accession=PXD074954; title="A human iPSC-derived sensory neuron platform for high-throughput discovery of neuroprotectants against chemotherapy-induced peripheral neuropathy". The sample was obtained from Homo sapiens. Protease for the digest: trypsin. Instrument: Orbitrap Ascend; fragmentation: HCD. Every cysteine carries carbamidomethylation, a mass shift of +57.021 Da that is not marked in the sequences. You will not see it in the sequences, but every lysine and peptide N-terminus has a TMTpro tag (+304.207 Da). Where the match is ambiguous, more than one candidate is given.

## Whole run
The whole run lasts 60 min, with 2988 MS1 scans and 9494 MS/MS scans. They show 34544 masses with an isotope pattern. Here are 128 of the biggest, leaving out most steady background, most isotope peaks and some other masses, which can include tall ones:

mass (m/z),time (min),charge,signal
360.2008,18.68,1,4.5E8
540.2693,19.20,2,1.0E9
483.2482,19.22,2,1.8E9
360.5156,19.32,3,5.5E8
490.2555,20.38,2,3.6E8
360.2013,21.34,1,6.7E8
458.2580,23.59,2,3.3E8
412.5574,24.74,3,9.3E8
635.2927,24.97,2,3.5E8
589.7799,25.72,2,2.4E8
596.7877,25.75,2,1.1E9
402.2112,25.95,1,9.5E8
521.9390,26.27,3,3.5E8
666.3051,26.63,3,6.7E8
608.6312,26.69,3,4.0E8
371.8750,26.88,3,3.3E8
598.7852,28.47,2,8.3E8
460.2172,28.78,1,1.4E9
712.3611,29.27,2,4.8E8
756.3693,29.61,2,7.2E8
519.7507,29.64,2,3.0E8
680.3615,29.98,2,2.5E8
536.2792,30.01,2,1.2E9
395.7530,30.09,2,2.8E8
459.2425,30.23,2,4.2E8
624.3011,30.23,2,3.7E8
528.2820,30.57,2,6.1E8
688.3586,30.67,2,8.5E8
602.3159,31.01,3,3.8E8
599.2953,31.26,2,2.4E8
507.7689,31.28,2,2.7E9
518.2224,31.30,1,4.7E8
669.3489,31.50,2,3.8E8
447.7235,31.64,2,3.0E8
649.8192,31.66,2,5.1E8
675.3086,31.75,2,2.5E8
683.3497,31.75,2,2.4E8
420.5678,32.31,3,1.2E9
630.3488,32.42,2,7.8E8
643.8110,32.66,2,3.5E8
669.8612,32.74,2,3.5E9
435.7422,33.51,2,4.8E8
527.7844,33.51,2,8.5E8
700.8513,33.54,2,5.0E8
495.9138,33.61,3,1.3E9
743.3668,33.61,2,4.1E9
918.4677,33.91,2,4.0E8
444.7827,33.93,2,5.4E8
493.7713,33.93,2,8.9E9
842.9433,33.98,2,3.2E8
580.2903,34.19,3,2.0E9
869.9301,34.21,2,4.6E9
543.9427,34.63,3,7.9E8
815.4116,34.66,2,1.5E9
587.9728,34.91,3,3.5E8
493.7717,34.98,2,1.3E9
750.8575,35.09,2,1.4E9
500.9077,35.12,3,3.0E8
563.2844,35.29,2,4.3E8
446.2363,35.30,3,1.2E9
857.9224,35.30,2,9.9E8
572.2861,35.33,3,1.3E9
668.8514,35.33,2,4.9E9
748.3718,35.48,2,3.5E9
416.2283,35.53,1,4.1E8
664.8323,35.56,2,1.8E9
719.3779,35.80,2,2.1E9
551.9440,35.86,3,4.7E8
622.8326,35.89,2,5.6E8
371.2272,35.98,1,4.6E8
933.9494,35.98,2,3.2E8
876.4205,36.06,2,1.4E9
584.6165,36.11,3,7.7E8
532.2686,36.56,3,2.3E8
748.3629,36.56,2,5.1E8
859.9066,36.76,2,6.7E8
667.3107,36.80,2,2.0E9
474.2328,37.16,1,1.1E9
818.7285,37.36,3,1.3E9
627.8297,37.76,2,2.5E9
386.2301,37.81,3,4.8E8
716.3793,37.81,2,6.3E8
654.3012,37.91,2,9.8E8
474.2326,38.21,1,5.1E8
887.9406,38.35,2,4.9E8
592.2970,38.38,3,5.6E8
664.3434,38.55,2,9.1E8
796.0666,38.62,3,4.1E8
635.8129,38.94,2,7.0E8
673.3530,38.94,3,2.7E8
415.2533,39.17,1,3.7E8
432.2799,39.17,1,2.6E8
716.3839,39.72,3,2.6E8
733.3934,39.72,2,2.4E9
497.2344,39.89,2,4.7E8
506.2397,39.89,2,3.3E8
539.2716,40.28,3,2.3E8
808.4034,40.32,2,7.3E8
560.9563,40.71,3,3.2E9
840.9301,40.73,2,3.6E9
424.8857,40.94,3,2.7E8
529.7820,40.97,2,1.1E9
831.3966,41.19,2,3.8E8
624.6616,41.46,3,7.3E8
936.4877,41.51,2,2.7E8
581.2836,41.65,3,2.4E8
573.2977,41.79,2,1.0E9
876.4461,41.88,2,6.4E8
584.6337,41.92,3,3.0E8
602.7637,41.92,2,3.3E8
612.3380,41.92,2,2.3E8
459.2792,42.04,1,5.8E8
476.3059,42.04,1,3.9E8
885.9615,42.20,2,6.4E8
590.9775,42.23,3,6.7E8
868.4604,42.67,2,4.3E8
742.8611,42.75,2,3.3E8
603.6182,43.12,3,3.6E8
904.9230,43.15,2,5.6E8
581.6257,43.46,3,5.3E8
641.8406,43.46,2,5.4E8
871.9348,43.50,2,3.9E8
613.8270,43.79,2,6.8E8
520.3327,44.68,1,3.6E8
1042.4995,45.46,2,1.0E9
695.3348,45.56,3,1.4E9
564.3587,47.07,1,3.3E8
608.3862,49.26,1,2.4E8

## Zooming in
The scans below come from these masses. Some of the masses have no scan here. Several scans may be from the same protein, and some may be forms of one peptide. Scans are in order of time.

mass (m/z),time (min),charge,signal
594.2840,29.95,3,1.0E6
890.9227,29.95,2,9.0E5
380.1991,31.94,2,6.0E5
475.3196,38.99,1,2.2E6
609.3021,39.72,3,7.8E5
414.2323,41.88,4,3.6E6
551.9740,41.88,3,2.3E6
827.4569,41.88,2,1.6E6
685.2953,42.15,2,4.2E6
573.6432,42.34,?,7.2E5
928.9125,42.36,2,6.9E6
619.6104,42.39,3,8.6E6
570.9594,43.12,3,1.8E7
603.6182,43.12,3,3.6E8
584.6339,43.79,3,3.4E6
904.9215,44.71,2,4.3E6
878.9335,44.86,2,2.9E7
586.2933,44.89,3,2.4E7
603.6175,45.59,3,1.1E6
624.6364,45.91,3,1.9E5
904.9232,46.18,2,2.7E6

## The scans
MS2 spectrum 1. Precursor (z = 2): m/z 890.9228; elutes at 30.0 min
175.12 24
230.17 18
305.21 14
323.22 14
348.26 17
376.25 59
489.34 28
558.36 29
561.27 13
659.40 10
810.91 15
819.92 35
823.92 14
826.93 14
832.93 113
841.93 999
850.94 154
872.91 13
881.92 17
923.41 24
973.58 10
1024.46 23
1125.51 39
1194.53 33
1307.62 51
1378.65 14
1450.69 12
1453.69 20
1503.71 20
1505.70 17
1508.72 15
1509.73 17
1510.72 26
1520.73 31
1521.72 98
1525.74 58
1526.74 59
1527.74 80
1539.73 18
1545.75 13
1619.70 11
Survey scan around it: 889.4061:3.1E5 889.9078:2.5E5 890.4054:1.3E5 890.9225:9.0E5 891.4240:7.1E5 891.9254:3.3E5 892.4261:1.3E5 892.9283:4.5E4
Fragment annotation: 175.12 -> y1 | 305.21 -> whole tag | 348.26 -> a1 | 376.25 -> b1 | 489.34 -> b2 | 558.36 -> b3-H3PO4 | 561.27 -> y5 | 659.40 -> b4-H3PO4 | 841.93 -> prec-H3PO4(2+) | 881.92 -> prec-H2O(2+) | 923.41 -> y9 | 1024.46 -> y10 | 1125.51 -> y11 | 1194.53 -> y12-H3PO4 | 1307.62 -> y13-H3PO4
Shortlist:
1. ALS[Phospho]TTSSSTTNGNR 0.98
Source protein: Cerebral cavernous malformations 2 protein (CCM2, Q9BSQ5)

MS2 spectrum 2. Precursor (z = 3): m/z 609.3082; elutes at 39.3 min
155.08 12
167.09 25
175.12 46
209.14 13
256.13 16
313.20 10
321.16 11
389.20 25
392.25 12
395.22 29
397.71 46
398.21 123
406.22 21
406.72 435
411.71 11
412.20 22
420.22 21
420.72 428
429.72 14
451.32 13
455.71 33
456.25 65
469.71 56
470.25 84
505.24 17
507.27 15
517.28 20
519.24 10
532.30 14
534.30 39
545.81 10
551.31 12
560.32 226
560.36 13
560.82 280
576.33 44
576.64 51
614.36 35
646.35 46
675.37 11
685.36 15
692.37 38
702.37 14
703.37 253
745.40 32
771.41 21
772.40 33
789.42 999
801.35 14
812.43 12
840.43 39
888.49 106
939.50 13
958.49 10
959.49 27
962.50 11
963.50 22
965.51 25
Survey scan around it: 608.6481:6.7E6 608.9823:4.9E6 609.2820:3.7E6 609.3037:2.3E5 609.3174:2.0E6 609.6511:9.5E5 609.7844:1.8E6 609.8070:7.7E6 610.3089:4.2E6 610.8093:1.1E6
Fragment annotation: 155.08 -> int PG | 175.12 -> y1 | 256.13 -> int PGT | 321.16 -> y2-NH3 | 392.25 -> b1 | 395.22 -> y7(2+) | 420.72 -> b6-H3PO4(2+) | 469.71 -> b6(2+) | 470.25 -> b7-H3PO4(2+) | 517.28 -> y4-NH3 | 519.24 -> b7(2+) | 532.30 -> b3-H3PO4 | 534.30 -> y4 | 576.64 -> prec-H3PO4(3+) | 646.35 -> b4-H3PO4 | 692.37 -> y6 | 703.37 -> b5-H3PO4 | 771.41 -> y7-H2O | 772.40 -> y7-NH3 | 789.42 -> y7 | 801.35 -> b5 | 840.43 -> b6-H3PO4 | 888.49 -> y8 | 939.50 -> b7-H3PO4
Shortlist:
1. SAS[Phospho]NGHVPGTPVYR 0.80
2. S[Phospho]ASNGHVPGTPVYR 0.10
The peaks do not settle the modification site.
Source protein: IQ domain-containing protein E (IQCE, Q6IPM2)

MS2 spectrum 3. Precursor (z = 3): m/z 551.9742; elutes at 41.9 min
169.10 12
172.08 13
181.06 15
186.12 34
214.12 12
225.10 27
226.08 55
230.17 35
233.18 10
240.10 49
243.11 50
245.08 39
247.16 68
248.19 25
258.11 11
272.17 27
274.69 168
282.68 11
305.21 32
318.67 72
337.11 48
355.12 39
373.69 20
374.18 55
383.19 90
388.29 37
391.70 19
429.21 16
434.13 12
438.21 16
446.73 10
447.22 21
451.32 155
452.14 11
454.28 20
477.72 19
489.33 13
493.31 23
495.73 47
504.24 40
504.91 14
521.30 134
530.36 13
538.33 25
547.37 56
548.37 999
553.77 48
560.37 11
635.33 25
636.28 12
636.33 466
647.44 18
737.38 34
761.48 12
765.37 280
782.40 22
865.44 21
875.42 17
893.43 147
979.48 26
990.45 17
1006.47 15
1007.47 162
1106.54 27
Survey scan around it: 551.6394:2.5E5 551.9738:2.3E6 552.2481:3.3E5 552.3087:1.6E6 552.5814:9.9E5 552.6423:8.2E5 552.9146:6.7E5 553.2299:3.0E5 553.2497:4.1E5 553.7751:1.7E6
Fragment annotation: 186.12 -> int NV-CO | 214.12 -> int NV | 240.10 -> int EQ-H2O | 243.11 -> int QN | 245.08 -> int DE | 258.11 -> int EQ | 274.69 -> y2(2+) | 305.21 -> whole tag | 451.32 -> y1 | 493.31 -> a2 | 521.30 -> b2 | 530.36 -> y2-H2O | 548.37 -> y2 | 636.33 -> b3 | 647.44 -> y3 | 737.38 -> a4 | 761.48 -> y4 | 765.37 -> b4 | 865.44 -> a5 | 875.42 -> b5-H2O | 893.43 -> b5 | 979.48 -> a6 | 990.45 -> b6-NH3 | 1007.47 -> b6 | 1106.54 -> b7
Shortlist:
1. S[Dehydrated]FDEQNVPK 0.85
Source protein: Supervillin (SVIL, O95425)

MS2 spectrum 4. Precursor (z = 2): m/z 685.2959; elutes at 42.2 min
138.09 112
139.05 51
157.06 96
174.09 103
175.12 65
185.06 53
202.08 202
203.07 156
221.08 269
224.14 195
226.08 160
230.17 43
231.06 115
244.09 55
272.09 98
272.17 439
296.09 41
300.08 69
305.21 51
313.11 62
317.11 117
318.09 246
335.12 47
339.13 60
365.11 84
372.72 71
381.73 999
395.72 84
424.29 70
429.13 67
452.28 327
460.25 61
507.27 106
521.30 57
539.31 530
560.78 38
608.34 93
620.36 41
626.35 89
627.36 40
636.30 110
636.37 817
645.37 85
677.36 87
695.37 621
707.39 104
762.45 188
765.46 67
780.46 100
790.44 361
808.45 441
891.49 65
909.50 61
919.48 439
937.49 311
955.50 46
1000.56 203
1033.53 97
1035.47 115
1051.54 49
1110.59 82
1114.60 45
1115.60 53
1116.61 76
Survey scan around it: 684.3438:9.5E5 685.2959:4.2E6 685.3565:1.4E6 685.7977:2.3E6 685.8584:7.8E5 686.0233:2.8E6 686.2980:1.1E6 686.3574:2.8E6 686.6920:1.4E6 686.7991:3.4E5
Fragment annotation: 203.07 -> y2-H2O | 221.08 -> y2 | 305.21 -> whole tag | 317.11 -> y3-H2O | 318.09 -> y3-NH3 | 335.12 -> y3 | 424.29 -> a1 | 452.28 -> b1 | 521.30 -> b2-H2O | 539.31 -> b2 | 608.34 -> b3-H2O | 626.35 -> b3 | 636.30 -> prec-H3PO4(2+) | 695.37 -> b4-H3PO4 | 808.45 -> b5-H3PO4 | 937.49 -> b6-H3PO4 | 1035.47 -> b6 | 1051.54 -> b7-H3PO4
Shortlist:
1. FSSS[Phospho]IENSD 0.98
Source protein: Supervillin (SVIL, O95425)

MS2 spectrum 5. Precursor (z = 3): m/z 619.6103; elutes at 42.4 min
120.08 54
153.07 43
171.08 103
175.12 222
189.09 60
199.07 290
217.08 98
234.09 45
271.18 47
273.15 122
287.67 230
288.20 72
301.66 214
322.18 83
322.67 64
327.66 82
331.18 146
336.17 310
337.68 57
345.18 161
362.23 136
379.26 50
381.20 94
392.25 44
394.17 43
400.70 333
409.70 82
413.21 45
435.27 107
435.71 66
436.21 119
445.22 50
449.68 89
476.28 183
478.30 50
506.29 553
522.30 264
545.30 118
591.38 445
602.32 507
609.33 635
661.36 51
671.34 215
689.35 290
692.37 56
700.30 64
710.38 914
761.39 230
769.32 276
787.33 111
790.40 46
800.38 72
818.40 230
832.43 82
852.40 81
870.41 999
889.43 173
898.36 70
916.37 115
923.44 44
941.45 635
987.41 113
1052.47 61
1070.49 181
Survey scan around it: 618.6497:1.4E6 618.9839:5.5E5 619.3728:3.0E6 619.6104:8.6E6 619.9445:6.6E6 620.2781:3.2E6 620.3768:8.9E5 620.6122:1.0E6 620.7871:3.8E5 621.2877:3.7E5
Fragment annotation: 120.08 -> imm F | 171.08 -> int TS-H2O | 175.12 -> y1 | 189.09 -> int TS | 199.07 -> int SE-H2O | 217.08 -> int SE | 271.18 -> y2-NH3 | 288.20 -> y2 | 362.23 -> b1 | 435.27 -> y3 | 435.71 -> y7(2+) | 476.28 -> b2 | 522.30 -> y4 | 545.30 -> b3-H3PO4 | 602.32 -> b4-H3PO4 | 609.33 -> y5 | 689.35 -> b5-H3PO4 | 692.37 -> y6-H2O | 700.30 -> b4 | 710.38 -> y6 | 769.32 -> b5-H2O | 787.33 -> b5 | 818.40 -> b6-H3PO4 | 852.40 -> y7-H2O | 870.41 -> y7 | 889.43 -> b7-H3PO4 | 898.36 -> b6-H2O | 916.37 -> b6 | 923.44 -> y8-H2O | 941.45 -> y8 | 987.41 -> b7 | 1052.47 -> y9-H2O | 1070.49 -> y9
Shortlist:
1. GNS[Phospho]GSEACTSSFLR 0.99
Source protein: Zinc finger protein 106 (ZNF106, Q9H2Y7)

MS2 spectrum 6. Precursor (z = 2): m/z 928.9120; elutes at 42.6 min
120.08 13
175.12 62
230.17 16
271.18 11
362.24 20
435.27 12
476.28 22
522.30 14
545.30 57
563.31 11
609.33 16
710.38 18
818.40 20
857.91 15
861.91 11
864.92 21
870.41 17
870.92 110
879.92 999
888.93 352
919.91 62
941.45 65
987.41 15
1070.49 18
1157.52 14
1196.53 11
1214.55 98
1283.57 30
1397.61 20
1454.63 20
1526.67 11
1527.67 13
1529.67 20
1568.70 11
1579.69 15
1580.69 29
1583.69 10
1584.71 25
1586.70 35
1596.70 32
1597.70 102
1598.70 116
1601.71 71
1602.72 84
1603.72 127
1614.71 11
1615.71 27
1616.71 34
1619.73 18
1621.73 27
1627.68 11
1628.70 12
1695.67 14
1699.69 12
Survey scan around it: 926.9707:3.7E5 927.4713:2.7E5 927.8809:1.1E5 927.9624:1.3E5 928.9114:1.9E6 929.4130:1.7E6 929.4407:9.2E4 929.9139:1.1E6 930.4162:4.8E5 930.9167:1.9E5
Same neutral mass as scan 5, in a different charge state and at about the same time. The peaks in common include that scan's y1, y3, y4, y5, y6, y7, y8 and y9.
Fragment annotation: 120.08 -> imm F | 175.12 -> y1 | 271.18 -> y2-NH3 | 362.24 -> b1 | 435.27 -> y3 | 476.28 -> b2 | 522.30 -> y4 | 545.30 -> b3-H3PO4 | 609.33 -> y5 | 710.38 -> y6 | 818.40 -> b6-H3PO4 | 870.41 -> y7 | 879.92 -> prec-H3PO4(2+) | 919.91 -> prec-H2O(2+) | 941.45 -> y8 | 987.41 -> b7 | 1070.49 -> y9 | 1157.52 -> y10 | 1196.53 -> y11-H2O | 1214.55 -> y11 | 1283.57 -> y12-H3PO4 | 1397.61 -> y13-H3PO4 | 1584.71 -> b13-H3PO4
Shortlist:
1. GNS[Phospho]GSEACTSSFLR 0.95
Source protein: Zinc finger protein 106 (ZNF106, Q9H2Y7)

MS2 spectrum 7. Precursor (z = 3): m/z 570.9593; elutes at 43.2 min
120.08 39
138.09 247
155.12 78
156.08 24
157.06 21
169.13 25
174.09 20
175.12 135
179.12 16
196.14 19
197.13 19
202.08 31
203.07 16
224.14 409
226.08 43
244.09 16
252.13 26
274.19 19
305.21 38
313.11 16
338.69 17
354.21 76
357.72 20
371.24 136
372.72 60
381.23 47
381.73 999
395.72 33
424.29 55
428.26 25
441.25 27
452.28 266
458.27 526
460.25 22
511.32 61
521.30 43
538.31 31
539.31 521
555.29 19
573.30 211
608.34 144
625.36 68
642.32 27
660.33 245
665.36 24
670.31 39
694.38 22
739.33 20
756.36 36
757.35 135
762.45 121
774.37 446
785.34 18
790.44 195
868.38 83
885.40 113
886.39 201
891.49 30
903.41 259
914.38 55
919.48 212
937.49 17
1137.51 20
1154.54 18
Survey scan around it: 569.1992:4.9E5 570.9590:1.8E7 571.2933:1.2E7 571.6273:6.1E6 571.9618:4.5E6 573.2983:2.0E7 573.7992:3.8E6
Fragment annotation: 120.08 -> imm F | 157.06 -> int SS[Dehydrated] | 169.13 -> int PV-CO | 174.09 -> int NS-CO | 175.12 -> y1 | 197.13 -> int PV | 202.08 -> int NS | 203.07 -> int SD | 226.08 -> int EN-H2O | 244.09 -> int EN | 274.19 -> y2 | 305.21 -> whole tag | 354.21 -> y3-NH3 | 371.24 -> y3 | 424.29 -> a1 | 441.25 -> y4-NH3 | 452.28 -> b1 | 458.27 -> y4 | 511.32 -> a2 | 521.30 -> b2-H2O | 539.31 -> b2 | 555.29 -> y5-H2O | 573.30 -> y5 | 608.34 -> b3 | 642.32 -> y6-H2O | 660.33 -> y6 | 756.36 -> y7-H2O | 757.35 -> y7-NH3 | 774.37 -> y7 | 790.44 -> b5-H2O | 885.40 -> y8-H2O | 886.39 -> y8-NH3 | 903.41 -> y8 | 919.48 -> b6-H2O | 937.49 -> b6 | 1154.54 -> y11-H2O
Shortlist:
1. FSS[Dehydrated]SIENSDSPVR 0.50
2. FSSS[Dehydrated]IENSDSPVR 0.35
The peaks do not settle the modification site.
Source protein: Supervillin (SVIL, O95425)

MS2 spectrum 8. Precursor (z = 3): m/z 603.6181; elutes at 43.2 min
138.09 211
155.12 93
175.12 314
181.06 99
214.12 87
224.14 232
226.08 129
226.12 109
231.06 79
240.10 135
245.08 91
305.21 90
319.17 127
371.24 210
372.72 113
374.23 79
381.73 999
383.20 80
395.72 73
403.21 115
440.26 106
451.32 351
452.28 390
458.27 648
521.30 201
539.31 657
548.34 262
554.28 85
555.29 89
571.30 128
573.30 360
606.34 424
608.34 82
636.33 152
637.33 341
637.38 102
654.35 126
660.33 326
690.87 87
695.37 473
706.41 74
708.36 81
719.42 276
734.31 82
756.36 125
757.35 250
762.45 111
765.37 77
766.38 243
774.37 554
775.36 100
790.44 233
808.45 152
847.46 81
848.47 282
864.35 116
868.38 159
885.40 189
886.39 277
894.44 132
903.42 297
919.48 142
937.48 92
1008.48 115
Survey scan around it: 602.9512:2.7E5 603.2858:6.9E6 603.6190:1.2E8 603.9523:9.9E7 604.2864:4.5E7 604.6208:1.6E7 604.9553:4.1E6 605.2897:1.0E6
Relative to scan 4, this peptide measures about 439.26 Da heavier. The peaks in common include scan 4's b1 and b2. Shifted by that mass: scan 4's y2 to 660.33 (y6 here), y3 to 774.37 (y7 here).
Fragment annotation: 175.12 -> y1 | 305.21 -> whole tag | 371.24 -> y3 | 440.26 -> y4-H2O | 452.28 -> b1 | 458.27 -> y4 | 521.30 -> b2-H2O | 539.31 -> b2 | 555.29 -> y5-H2O | 573.30 -> y5 | 608.34 -> b3-H3PO4 | 660.33 -> y6 | 695.37 -> b4-H3PO4 | 756.36 -> y7-H2O | 757.35 -> y7-NH3 | 774.37 -> y7 | 808.45 -> b5-H3PO4 | 885.40 -> y8-H2O | 886.39 -> y8-NH3 | 903.42 -> y8
Shortlist:
1. FSS[Phospho]SIENSDSPVR 0.55
2. FSSS[Phospho]IENSDSPVR 0.40
The peaks do not settle the modification site.
Source protein: Supervillin (SVIL, O95425)

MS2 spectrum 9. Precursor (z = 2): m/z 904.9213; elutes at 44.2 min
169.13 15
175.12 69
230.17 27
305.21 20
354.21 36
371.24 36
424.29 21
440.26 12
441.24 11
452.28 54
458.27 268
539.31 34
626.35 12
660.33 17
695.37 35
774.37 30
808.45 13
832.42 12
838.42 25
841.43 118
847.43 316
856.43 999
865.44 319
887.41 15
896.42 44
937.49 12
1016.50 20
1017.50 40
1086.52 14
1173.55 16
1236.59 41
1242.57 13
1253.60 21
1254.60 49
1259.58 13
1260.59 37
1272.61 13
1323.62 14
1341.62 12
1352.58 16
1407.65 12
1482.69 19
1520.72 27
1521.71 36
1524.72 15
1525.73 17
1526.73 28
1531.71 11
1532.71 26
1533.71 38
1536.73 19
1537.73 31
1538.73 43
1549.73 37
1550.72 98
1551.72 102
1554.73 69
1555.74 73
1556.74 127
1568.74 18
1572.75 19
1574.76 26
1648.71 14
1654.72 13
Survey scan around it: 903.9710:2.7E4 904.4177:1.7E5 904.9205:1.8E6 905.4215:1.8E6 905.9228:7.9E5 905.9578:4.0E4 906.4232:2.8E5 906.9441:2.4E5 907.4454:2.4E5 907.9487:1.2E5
Against scan 4, the neutral mass is about 439.25 Da heavier. Shared peaks include scan 4's b1, b2 and b3. Shifted by that mass: that scan's y2 to 660.33 (y6 here), y3 to 774.37 (y7 here).
Fragment annotation: 175.12 -> y1 | 305.21 -> whole tag | 354.21 -> y3-NH3 | 371.24 -> y3 | 424.29 -> a1 | 440.26 -> y4-H2O | 441.24 -> y4-NH3 | 452.28 -> b1 | 458.27 -> y4 | 539.31 -> b2 | 626.35 -> b3 | 660.33 -> y6 | 695.37 -> b4-H3PO4 | 774.37 -> y7 | 808.45 -> b5-H3PO4 | 937.49 -> b6-H3PO4 | 1016.50 -> y9 | 1253.60 -> b9-H3PO4 | 1259.58 -> y12-H3PO4
Shortlist:
1. FSSS[Phospho]IENSDSPVR 0.95
Source protein: Supervillin (SVIL, O95425)

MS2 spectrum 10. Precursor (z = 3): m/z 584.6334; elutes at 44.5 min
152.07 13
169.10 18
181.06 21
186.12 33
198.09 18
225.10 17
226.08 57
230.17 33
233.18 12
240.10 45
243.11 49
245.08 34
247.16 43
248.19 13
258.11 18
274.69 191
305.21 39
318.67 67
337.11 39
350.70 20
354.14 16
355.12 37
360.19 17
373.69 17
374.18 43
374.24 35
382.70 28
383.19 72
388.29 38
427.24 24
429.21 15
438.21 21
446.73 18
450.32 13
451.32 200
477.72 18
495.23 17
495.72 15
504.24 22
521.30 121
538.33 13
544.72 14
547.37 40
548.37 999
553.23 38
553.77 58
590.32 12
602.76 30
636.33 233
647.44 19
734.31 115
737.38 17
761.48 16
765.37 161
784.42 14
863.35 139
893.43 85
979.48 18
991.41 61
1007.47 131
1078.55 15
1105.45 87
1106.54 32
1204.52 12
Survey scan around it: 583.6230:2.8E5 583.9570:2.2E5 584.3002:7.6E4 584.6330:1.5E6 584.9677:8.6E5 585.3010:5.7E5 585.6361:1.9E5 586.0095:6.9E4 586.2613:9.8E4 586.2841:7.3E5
Against scan 3, this peptide measures about 97.98 Da heavier. Recurring here: that scan's y1, y2, y2(2+), y3 and y4. Shifted by that mass: scan 3's b3 to 734.31, b4 to 863.35, b5 to 991.41, b6 to 1105.45, b7 to 1204.52.
Fragment annotation: 240.10 -> int EQ-H2O | 243.11 -> int QN | 245.08 -> int DE | 258.11 -> int EQ | 274.69 -> y2(2+) | 305.21 -> whole tag | 451.32 -> y1 | 521.30 -> b2-H3PO4 | 548.37 -> y2 | 636.33 -> b3-H3PO4 | 647.44 -> y3 | 734.31 -> b3 | 761.48 -> y4 | 765.37 -> b4-H3PO4 | 863.35 -> b4 | 893.43 -> b5-H3PO4 | 991.41 -> b5 | 1007.47 -> b6-H3PO4 | 1105.45 -> b6 | 1106.54 -> b7-H3PO4 | 1204.52 -> b7
Shortlist:
1. S[Phospho]FDEQNVPK 0.99
Source protein: Supervillin (SVIL, O95425)

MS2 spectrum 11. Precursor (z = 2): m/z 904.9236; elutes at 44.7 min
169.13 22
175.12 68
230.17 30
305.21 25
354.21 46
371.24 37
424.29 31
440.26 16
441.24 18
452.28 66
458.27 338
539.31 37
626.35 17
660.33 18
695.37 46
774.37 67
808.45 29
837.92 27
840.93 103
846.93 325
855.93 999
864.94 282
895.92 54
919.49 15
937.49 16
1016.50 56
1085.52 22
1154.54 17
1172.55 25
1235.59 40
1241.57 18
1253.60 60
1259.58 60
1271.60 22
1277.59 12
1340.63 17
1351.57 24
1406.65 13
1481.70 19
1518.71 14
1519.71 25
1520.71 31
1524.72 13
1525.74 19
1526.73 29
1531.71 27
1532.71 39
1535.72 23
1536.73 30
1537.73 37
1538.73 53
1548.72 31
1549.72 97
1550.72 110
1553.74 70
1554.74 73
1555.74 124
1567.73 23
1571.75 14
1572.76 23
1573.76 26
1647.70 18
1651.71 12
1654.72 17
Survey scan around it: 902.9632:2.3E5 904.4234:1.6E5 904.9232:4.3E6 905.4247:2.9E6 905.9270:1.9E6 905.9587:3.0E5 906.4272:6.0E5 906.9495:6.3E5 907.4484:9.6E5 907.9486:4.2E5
Same precursor as scan 9 and at about the same time. The peaks in common include that scan's b2, b3, y1, y3, y4, y6, y7 and y9.
Fragment annotation: 175.12 -> y1 | 305.21 -> whole tag | 354.21 -> y3-NH3 | 371.24 -> y3 | 424.29 -> a1 | 440.26 -> y4-H2O | 441.24 -> y4-NH3 | 452.28 -> b1 | 458.27 -> y4 | 539.31 -> b2 | 626.35 -> b3 | 660.33 -> y6 | 695.37 -> b4-H3PO4 | 774.37 -> y7 | 808.45 -> b5-H3PO4 | 855.93 -> prec-H3PO4(2+) | 895.92 -> prec-H2O(2+) | 937.49 -> b6-H3PO4 | 1016.50 -> y9 | 1085.52 -> y10-H3PO4 | 1172.55 -> y11-H3PO4 | 1253.60 -> b9-H3PO4 | 1259.58 -> y12-H3PO4 | 1340.63 -> b10-H3PO4 | 1351.57 -> b9
Shortlist:
1. FSSS[Phospho]IENSDSPVR 0.98
Source protein: Supervillin (SVIL, O95425)

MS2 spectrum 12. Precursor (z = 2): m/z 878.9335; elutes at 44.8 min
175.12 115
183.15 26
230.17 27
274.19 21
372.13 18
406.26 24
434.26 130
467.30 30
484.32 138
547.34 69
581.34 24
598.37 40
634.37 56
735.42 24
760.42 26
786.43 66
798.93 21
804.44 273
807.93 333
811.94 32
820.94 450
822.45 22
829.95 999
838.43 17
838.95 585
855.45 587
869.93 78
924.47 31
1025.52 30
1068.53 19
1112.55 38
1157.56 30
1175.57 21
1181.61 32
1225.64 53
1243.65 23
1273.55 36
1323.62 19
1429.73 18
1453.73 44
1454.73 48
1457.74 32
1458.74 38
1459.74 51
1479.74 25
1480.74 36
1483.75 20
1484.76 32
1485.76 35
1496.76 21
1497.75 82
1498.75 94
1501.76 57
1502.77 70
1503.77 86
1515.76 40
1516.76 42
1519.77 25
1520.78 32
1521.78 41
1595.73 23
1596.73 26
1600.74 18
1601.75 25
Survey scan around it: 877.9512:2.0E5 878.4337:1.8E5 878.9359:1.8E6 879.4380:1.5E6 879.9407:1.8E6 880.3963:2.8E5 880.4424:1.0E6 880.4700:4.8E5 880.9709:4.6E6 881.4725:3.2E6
Fragment annotation: 175.12 -> y1 | 274.19 -> y2 | 372.13 -> int PCN | 406.26 -> a1 | 434.26 -> b1 | 467.30 -> y4-NH3 | 484.32 -> y4 | 547.34 -> b2 | 581.34 -> y5-NH3 | 598.37 -> y5 | 634.37 -> b3 | 735.42 -> b4 | 804.44 -> b5-H3PO4 | 829.95 -> prec-H3PO4(2+) | 838.43 -> y7-NH3 | 855.45 -> y7 | 869.93 -> prec-H2O(2+) | 924.47 -> y8-H3PO4 | 1025.52 -> y9-H3PO4 | 1112.55 -> y10-H3PO4 | 1175.57 -> b8-H3PO4 | 1225.64 -> y11-H3PO4 | 1273.55 -> b8 | 1323.62 -> y11
Shortlist:
1. ELSTS[Phospho]PCNPIVR 0.99
Source protein: Zinc finger protein 106 (ZNF106, Q9H2Y7)

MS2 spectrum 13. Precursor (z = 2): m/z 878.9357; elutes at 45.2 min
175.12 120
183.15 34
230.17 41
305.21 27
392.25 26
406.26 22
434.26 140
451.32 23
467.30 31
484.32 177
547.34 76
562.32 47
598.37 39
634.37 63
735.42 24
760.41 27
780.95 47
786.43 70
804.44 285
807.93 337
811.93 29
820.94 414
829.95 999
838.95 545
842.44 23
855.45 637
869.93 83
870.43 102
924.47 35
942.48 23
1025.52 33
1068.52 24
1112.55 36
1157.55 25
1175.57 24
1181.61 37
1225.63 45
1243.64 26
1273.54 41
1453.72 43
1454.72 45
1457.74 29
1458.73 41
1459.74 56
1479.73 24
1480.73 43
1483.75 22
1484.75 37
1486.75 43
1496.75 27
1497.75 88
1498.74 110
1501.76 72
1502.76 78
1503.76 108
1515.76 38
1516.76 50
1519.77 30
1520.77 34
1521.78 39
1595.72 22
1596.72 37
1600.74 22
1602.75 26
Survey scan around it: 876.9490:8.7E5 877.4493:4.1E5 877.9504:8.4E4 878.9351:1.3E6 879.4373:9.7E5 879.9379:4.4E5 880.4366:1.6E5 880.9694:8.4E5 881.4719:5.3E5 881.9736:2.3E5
Same precursor as scan 12 and at about the same time. Shared peaks include that scan's b2, b3, b4, b8, y1, y4, y5 and y7.
Fragment annotation: 175.12 -> y1 | 305.21 -> whole tag | 406.26 -> a1 | 434.26 -> b1 | 467.30 -> y4-NH3 | 484.32 -> y4 | 547.34 -> b2 | 598.37 -> y5 | 634.37 -> b3 | 735.42 -> b4 | 804.44 -> b5-H3PO4 | 829.95 -> prec-H3PO4(2+) | 855.45 -> y7 | 869.93 -> prec-H2O(2+) | 870.43 -> prec-NH3(2+) | 924.47 -> y8-H3PO4 | 1025.52 -> y9-H3PO4 | 1112.55 -> y10-H3PO4 | 1175.57 -> b8-H3PO4 | 1225.63 -> y11-H3PO4 | 1273.54 -> b8
Shortlist:
1. ELSTS[Phospho]PCNPIVR 0.95
Source protein: Zinc finger protein 106 (ZNF106, Q9H2Y7)

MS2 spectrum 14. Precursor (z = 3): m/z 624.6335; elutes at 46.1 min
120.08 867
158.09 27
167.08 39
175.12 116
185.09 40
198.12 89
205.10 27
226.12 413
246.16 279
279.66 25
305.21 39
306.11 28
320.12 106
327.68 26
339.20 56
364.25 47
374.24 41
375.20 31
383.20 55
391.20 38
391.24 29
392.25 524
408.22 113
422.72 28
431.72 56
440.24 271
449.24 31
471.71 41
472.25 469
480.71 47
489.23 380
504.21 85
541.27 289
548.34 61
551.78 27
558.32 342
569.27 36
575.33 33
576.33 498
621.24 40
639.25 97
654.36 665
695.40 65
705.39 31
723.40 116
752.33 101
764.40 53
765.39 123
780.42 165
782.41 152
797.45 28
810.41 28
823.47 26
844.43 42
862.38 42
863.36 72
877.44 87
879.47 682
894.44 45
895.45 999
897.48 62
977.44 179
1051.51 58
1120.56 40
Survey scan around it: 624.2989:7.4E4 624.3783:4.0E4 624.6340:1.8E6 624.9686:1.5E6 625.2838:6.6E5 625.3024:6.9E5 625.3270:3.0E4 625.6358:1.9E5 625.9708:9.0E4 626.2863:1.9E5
Fragment annotation: 120.08 -> imm F | 158.09 -> y1-NH3 | 167.08 -> int PS-H2O | 175.12 -> y1 | 185.09 -> int PS | 198.12 -> int PQ-CO | 205.10 -> int FG | 226.12 -> int PQ | 246.16 -> y2 | 305.21 -> whole tag | 320.12 -> int FGD | 327.68 -> y6-H3PO4(2+) | 339.20 -> int PQL | 364.25 -> a1 | 375.20 -> y3 | 392.25 -> b1 | 440.24 -> y8-H3PO4(2+) | 472.25 -> y4 | 480.71 -> y8-NH3(2+) | 489.23 -> y8(2+) | 504.21 -> int PSFGD | 541.27 -> y5-H3PO4 | 548.34 -> a3 | 558.32 -> b3-H2O | 576.33 -> b3 | 621.24 -> y5-H2O | 639.25 -> y5 | 654.36 -> y6-H3PO4 | 695.40 -> a4 | 705.39 -> b4-H2O | 723.40 -> b4 | 752.33 -> y6 | 780.42 -> b5 | 782.41 -> y7-H3PO4 | 862.38 -> y7-H2O | 863.36 -> y7-NH3 | 877.44 -> b6-H2O | 879.47 -> y8-H3PO4 | 895.45 -> b6 | 977.44 -> y8 | 1051.51 -> y10-H3PO4 | 1120.56 -> b8
Shortlist:
1. SPSFGDPQLS[Phospho]PEAR 0.99
Source protein: Supervillin (SVIL, O95425)

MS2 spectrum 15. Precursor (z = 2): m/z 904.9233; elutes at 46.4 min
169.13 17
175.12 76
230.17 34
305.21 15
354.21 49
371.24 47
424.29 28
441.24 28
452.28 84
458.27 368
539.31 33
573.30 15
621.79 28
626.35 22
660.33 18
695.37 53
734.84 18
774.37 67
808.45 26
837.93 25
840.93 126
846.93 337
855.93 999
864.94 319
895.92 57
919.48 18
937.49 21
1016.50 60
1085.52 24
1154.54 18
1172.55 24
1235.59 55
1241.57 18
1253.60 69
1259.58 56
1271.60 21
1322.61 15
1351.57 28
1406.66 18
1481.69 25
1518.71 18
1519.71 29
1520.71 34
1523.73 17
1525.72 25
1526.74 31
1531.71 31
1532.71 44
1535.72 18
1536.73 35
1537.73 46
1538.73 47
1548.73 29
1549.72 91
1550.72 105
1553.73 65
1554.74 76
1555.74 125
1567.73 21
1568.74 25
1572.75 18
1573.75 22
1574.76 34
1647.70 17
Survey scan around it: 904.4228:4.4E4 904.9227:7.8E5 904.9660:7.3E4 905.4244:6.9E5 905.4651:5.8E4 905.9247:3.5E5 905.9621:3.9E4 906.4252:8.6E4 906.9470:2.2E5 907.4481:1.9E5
Same precursor as scan 11, but 2 min later. Shared peaks include scan 11's b3, b9, y1, y3, y4, y6, y7 and y9.
Fragment annotation: 175.12 -> y1 | 305.21 -> whole tag | 354.21 -> y3-NH3 | 371.24 -> y3 | 424.29 -> a1 | 441.24 -> y4-NH3 | 452.28 -> b1 | 458.27 -> y4 | 539.31 -> b2 | 573.30 -> y5 | 626.35 -> b3 | 660.33 -> y6 | 695.37 -> b4-H3PO4 | 774.37 -> y7 | 808.45 -> b5-H3PO4 | 855.93 -> prec-H3PO4(2+) | 895.92 -> prec-H2O(2+) | 937.49 -> b6-H3PO4 | 1016.50 -> y9 | 1085.52 -> y10-H3PO4 | 1172.55 -> y11-H3PO4 | 1253.60 -> b9-H3PO4 | 1259.58 -> y12-H3PO4 | 1351.57 -> b9
Shortlist:
1. FSSS[Phospho]IENSDSPVR 0.98
Source protein: Supervillin (SVIL, O95425)

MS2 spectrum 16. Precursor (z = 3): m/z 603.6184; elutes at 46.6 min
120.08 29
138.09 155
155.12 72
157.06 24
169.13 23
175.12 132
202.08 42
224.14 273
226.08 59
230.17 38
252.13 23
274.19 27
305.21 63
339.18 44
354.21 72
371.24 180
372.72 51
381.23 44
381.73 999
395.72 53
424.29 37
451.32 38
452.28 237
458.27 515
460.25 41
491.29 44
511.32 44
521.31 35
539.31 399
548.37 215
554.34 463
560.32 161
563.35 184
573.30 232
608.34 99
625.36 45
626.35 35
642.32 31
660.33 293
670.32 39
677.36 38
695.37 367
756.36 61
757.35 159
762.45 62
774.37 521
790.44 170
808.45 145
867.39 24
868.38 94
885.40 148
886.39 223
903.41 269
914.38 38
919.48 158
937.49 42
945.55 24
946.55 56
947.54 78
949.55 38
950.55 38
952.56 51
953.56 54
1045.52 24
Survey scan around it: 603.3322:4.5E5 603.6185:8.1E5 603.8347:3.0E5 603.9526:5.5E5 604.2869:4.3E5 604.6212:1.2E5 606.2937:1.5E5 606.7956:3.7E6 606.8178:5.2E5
Same neutral mass as scan 11, at another charge, but 2 min later. Shared peaks include that scan's b1, b2, b3, y1, y3, y4, y6 and y7.
Fragment annotation: 120.08 -> imm F | 175.12 -> y1 | 202.08 -> int NS | 274.19 -> y2 | 305.21 -> whole tag | 354.21 -> y3-NH3 | 371.24 -> y3 | 424.29 -> a1 | 452.28 -> b1 | 458.27 -> y4 | 511.32 -> a2 | 521.31 -> b2-H2O | 539.31 -> b2 | 573.30 -> y5 | 608.34 -> b3-H2O | 626.35 -> b3 | 642.32 -> y6-H2O | 660.33 -> y6 | 695.37 -> b4-H3PO4 | 756.36 -> y7-H2O | 757.35 -> y7-NH3 | 774.37 -> y7 | 808.45 -> b5-H3PO4 | 885.40 -> y8-H2O | 886.39 -> y8-NH3 | 903.41 -> y8 | 937.49 -> b6-H3PO4
Shortlist:
1. FSSS[Phospho]IENSDSPVR 0.90
2. FSS[Phospho]SIENSDSPVR 0.05
The peaks do not settle the modification site.
Source protein: Supervillin (SVIL, O95425)

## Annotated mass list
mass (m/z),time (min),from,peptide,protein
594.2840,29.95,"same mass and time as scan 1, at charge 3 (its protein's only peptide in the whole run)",ALS[Phospho]TTSSSTTNGNR,CCM2 (rests on one peptide)
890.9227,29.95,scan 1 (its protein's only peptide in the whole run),ALS[Phospho]TTSSSTTNGNR,CCM2 (rests on one peptide)
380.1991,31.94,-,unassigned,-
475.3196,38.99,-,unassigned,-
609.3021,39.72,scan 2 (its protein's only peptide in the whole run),SAS[Phospho]NGHVPGTPVYR (site uncertain),IQCE (rests on one peptide)
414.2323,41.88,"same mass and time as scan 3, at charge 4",S[Dehydrated]FDEQNVPK,SVIL
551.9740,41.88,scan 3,S[Dehydrated]FDEQNVPK,SVIL
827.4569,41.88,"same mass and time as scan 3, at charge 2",S[Dehydrated]FDEQNVPK,SVIL
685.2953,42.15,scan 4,FSSS[Phospho]IENSD,SVIL
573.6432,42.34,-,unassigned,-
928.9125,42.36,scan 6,GNS[Phospho]GSEACTSSFLR,ZNF106
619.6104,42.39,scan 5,GNS[Phospho]GSEACTSSFLR,ZNF106
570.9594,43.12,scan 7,FSS[Dehydrated]SIENSDSPVR (site uncertain),SVIL
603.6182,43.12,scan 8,FSS[Phospho]SIENSDSPVR (site uncertain),SVIL
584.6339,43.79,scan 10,S[Phospho]FDEQNVPK,SVIL
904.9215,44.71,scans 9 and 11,FSSS[Phospho]IENSDSPVR,SVIL
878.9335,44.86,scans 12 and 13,ELSTS[Phospho]PCNPIVR,ZNF106
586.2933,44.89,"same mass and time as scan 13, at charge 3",ELSTS[Phospho]PCNPIVR,ZNF106
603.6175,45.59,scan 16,FSSS[Phospho]IENSDSPVR (site uncertain),SVIL
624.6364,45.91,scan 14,SPSFGDPQLS[Phospho]PEAR,SVIL
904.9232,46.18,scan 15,FSSS[Phospho]IENSDSPVR,SVIL

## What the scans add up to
- Scans 3, 4, 7, 8, 9, 10, 11, 14, 15 and 16: 4 peptides of Supervillin (SVIL, O95425). These scans cover residues 261-274, 707-715 and 911-923 of its 2214 residues.
- Scans 5, 6, 12 and 13: 2 peptides of Zinc finger protein 106 (ZNF106, Q9H2Y7). These scans cover residues 637-648 and 1300-1313 of its 1883 residues.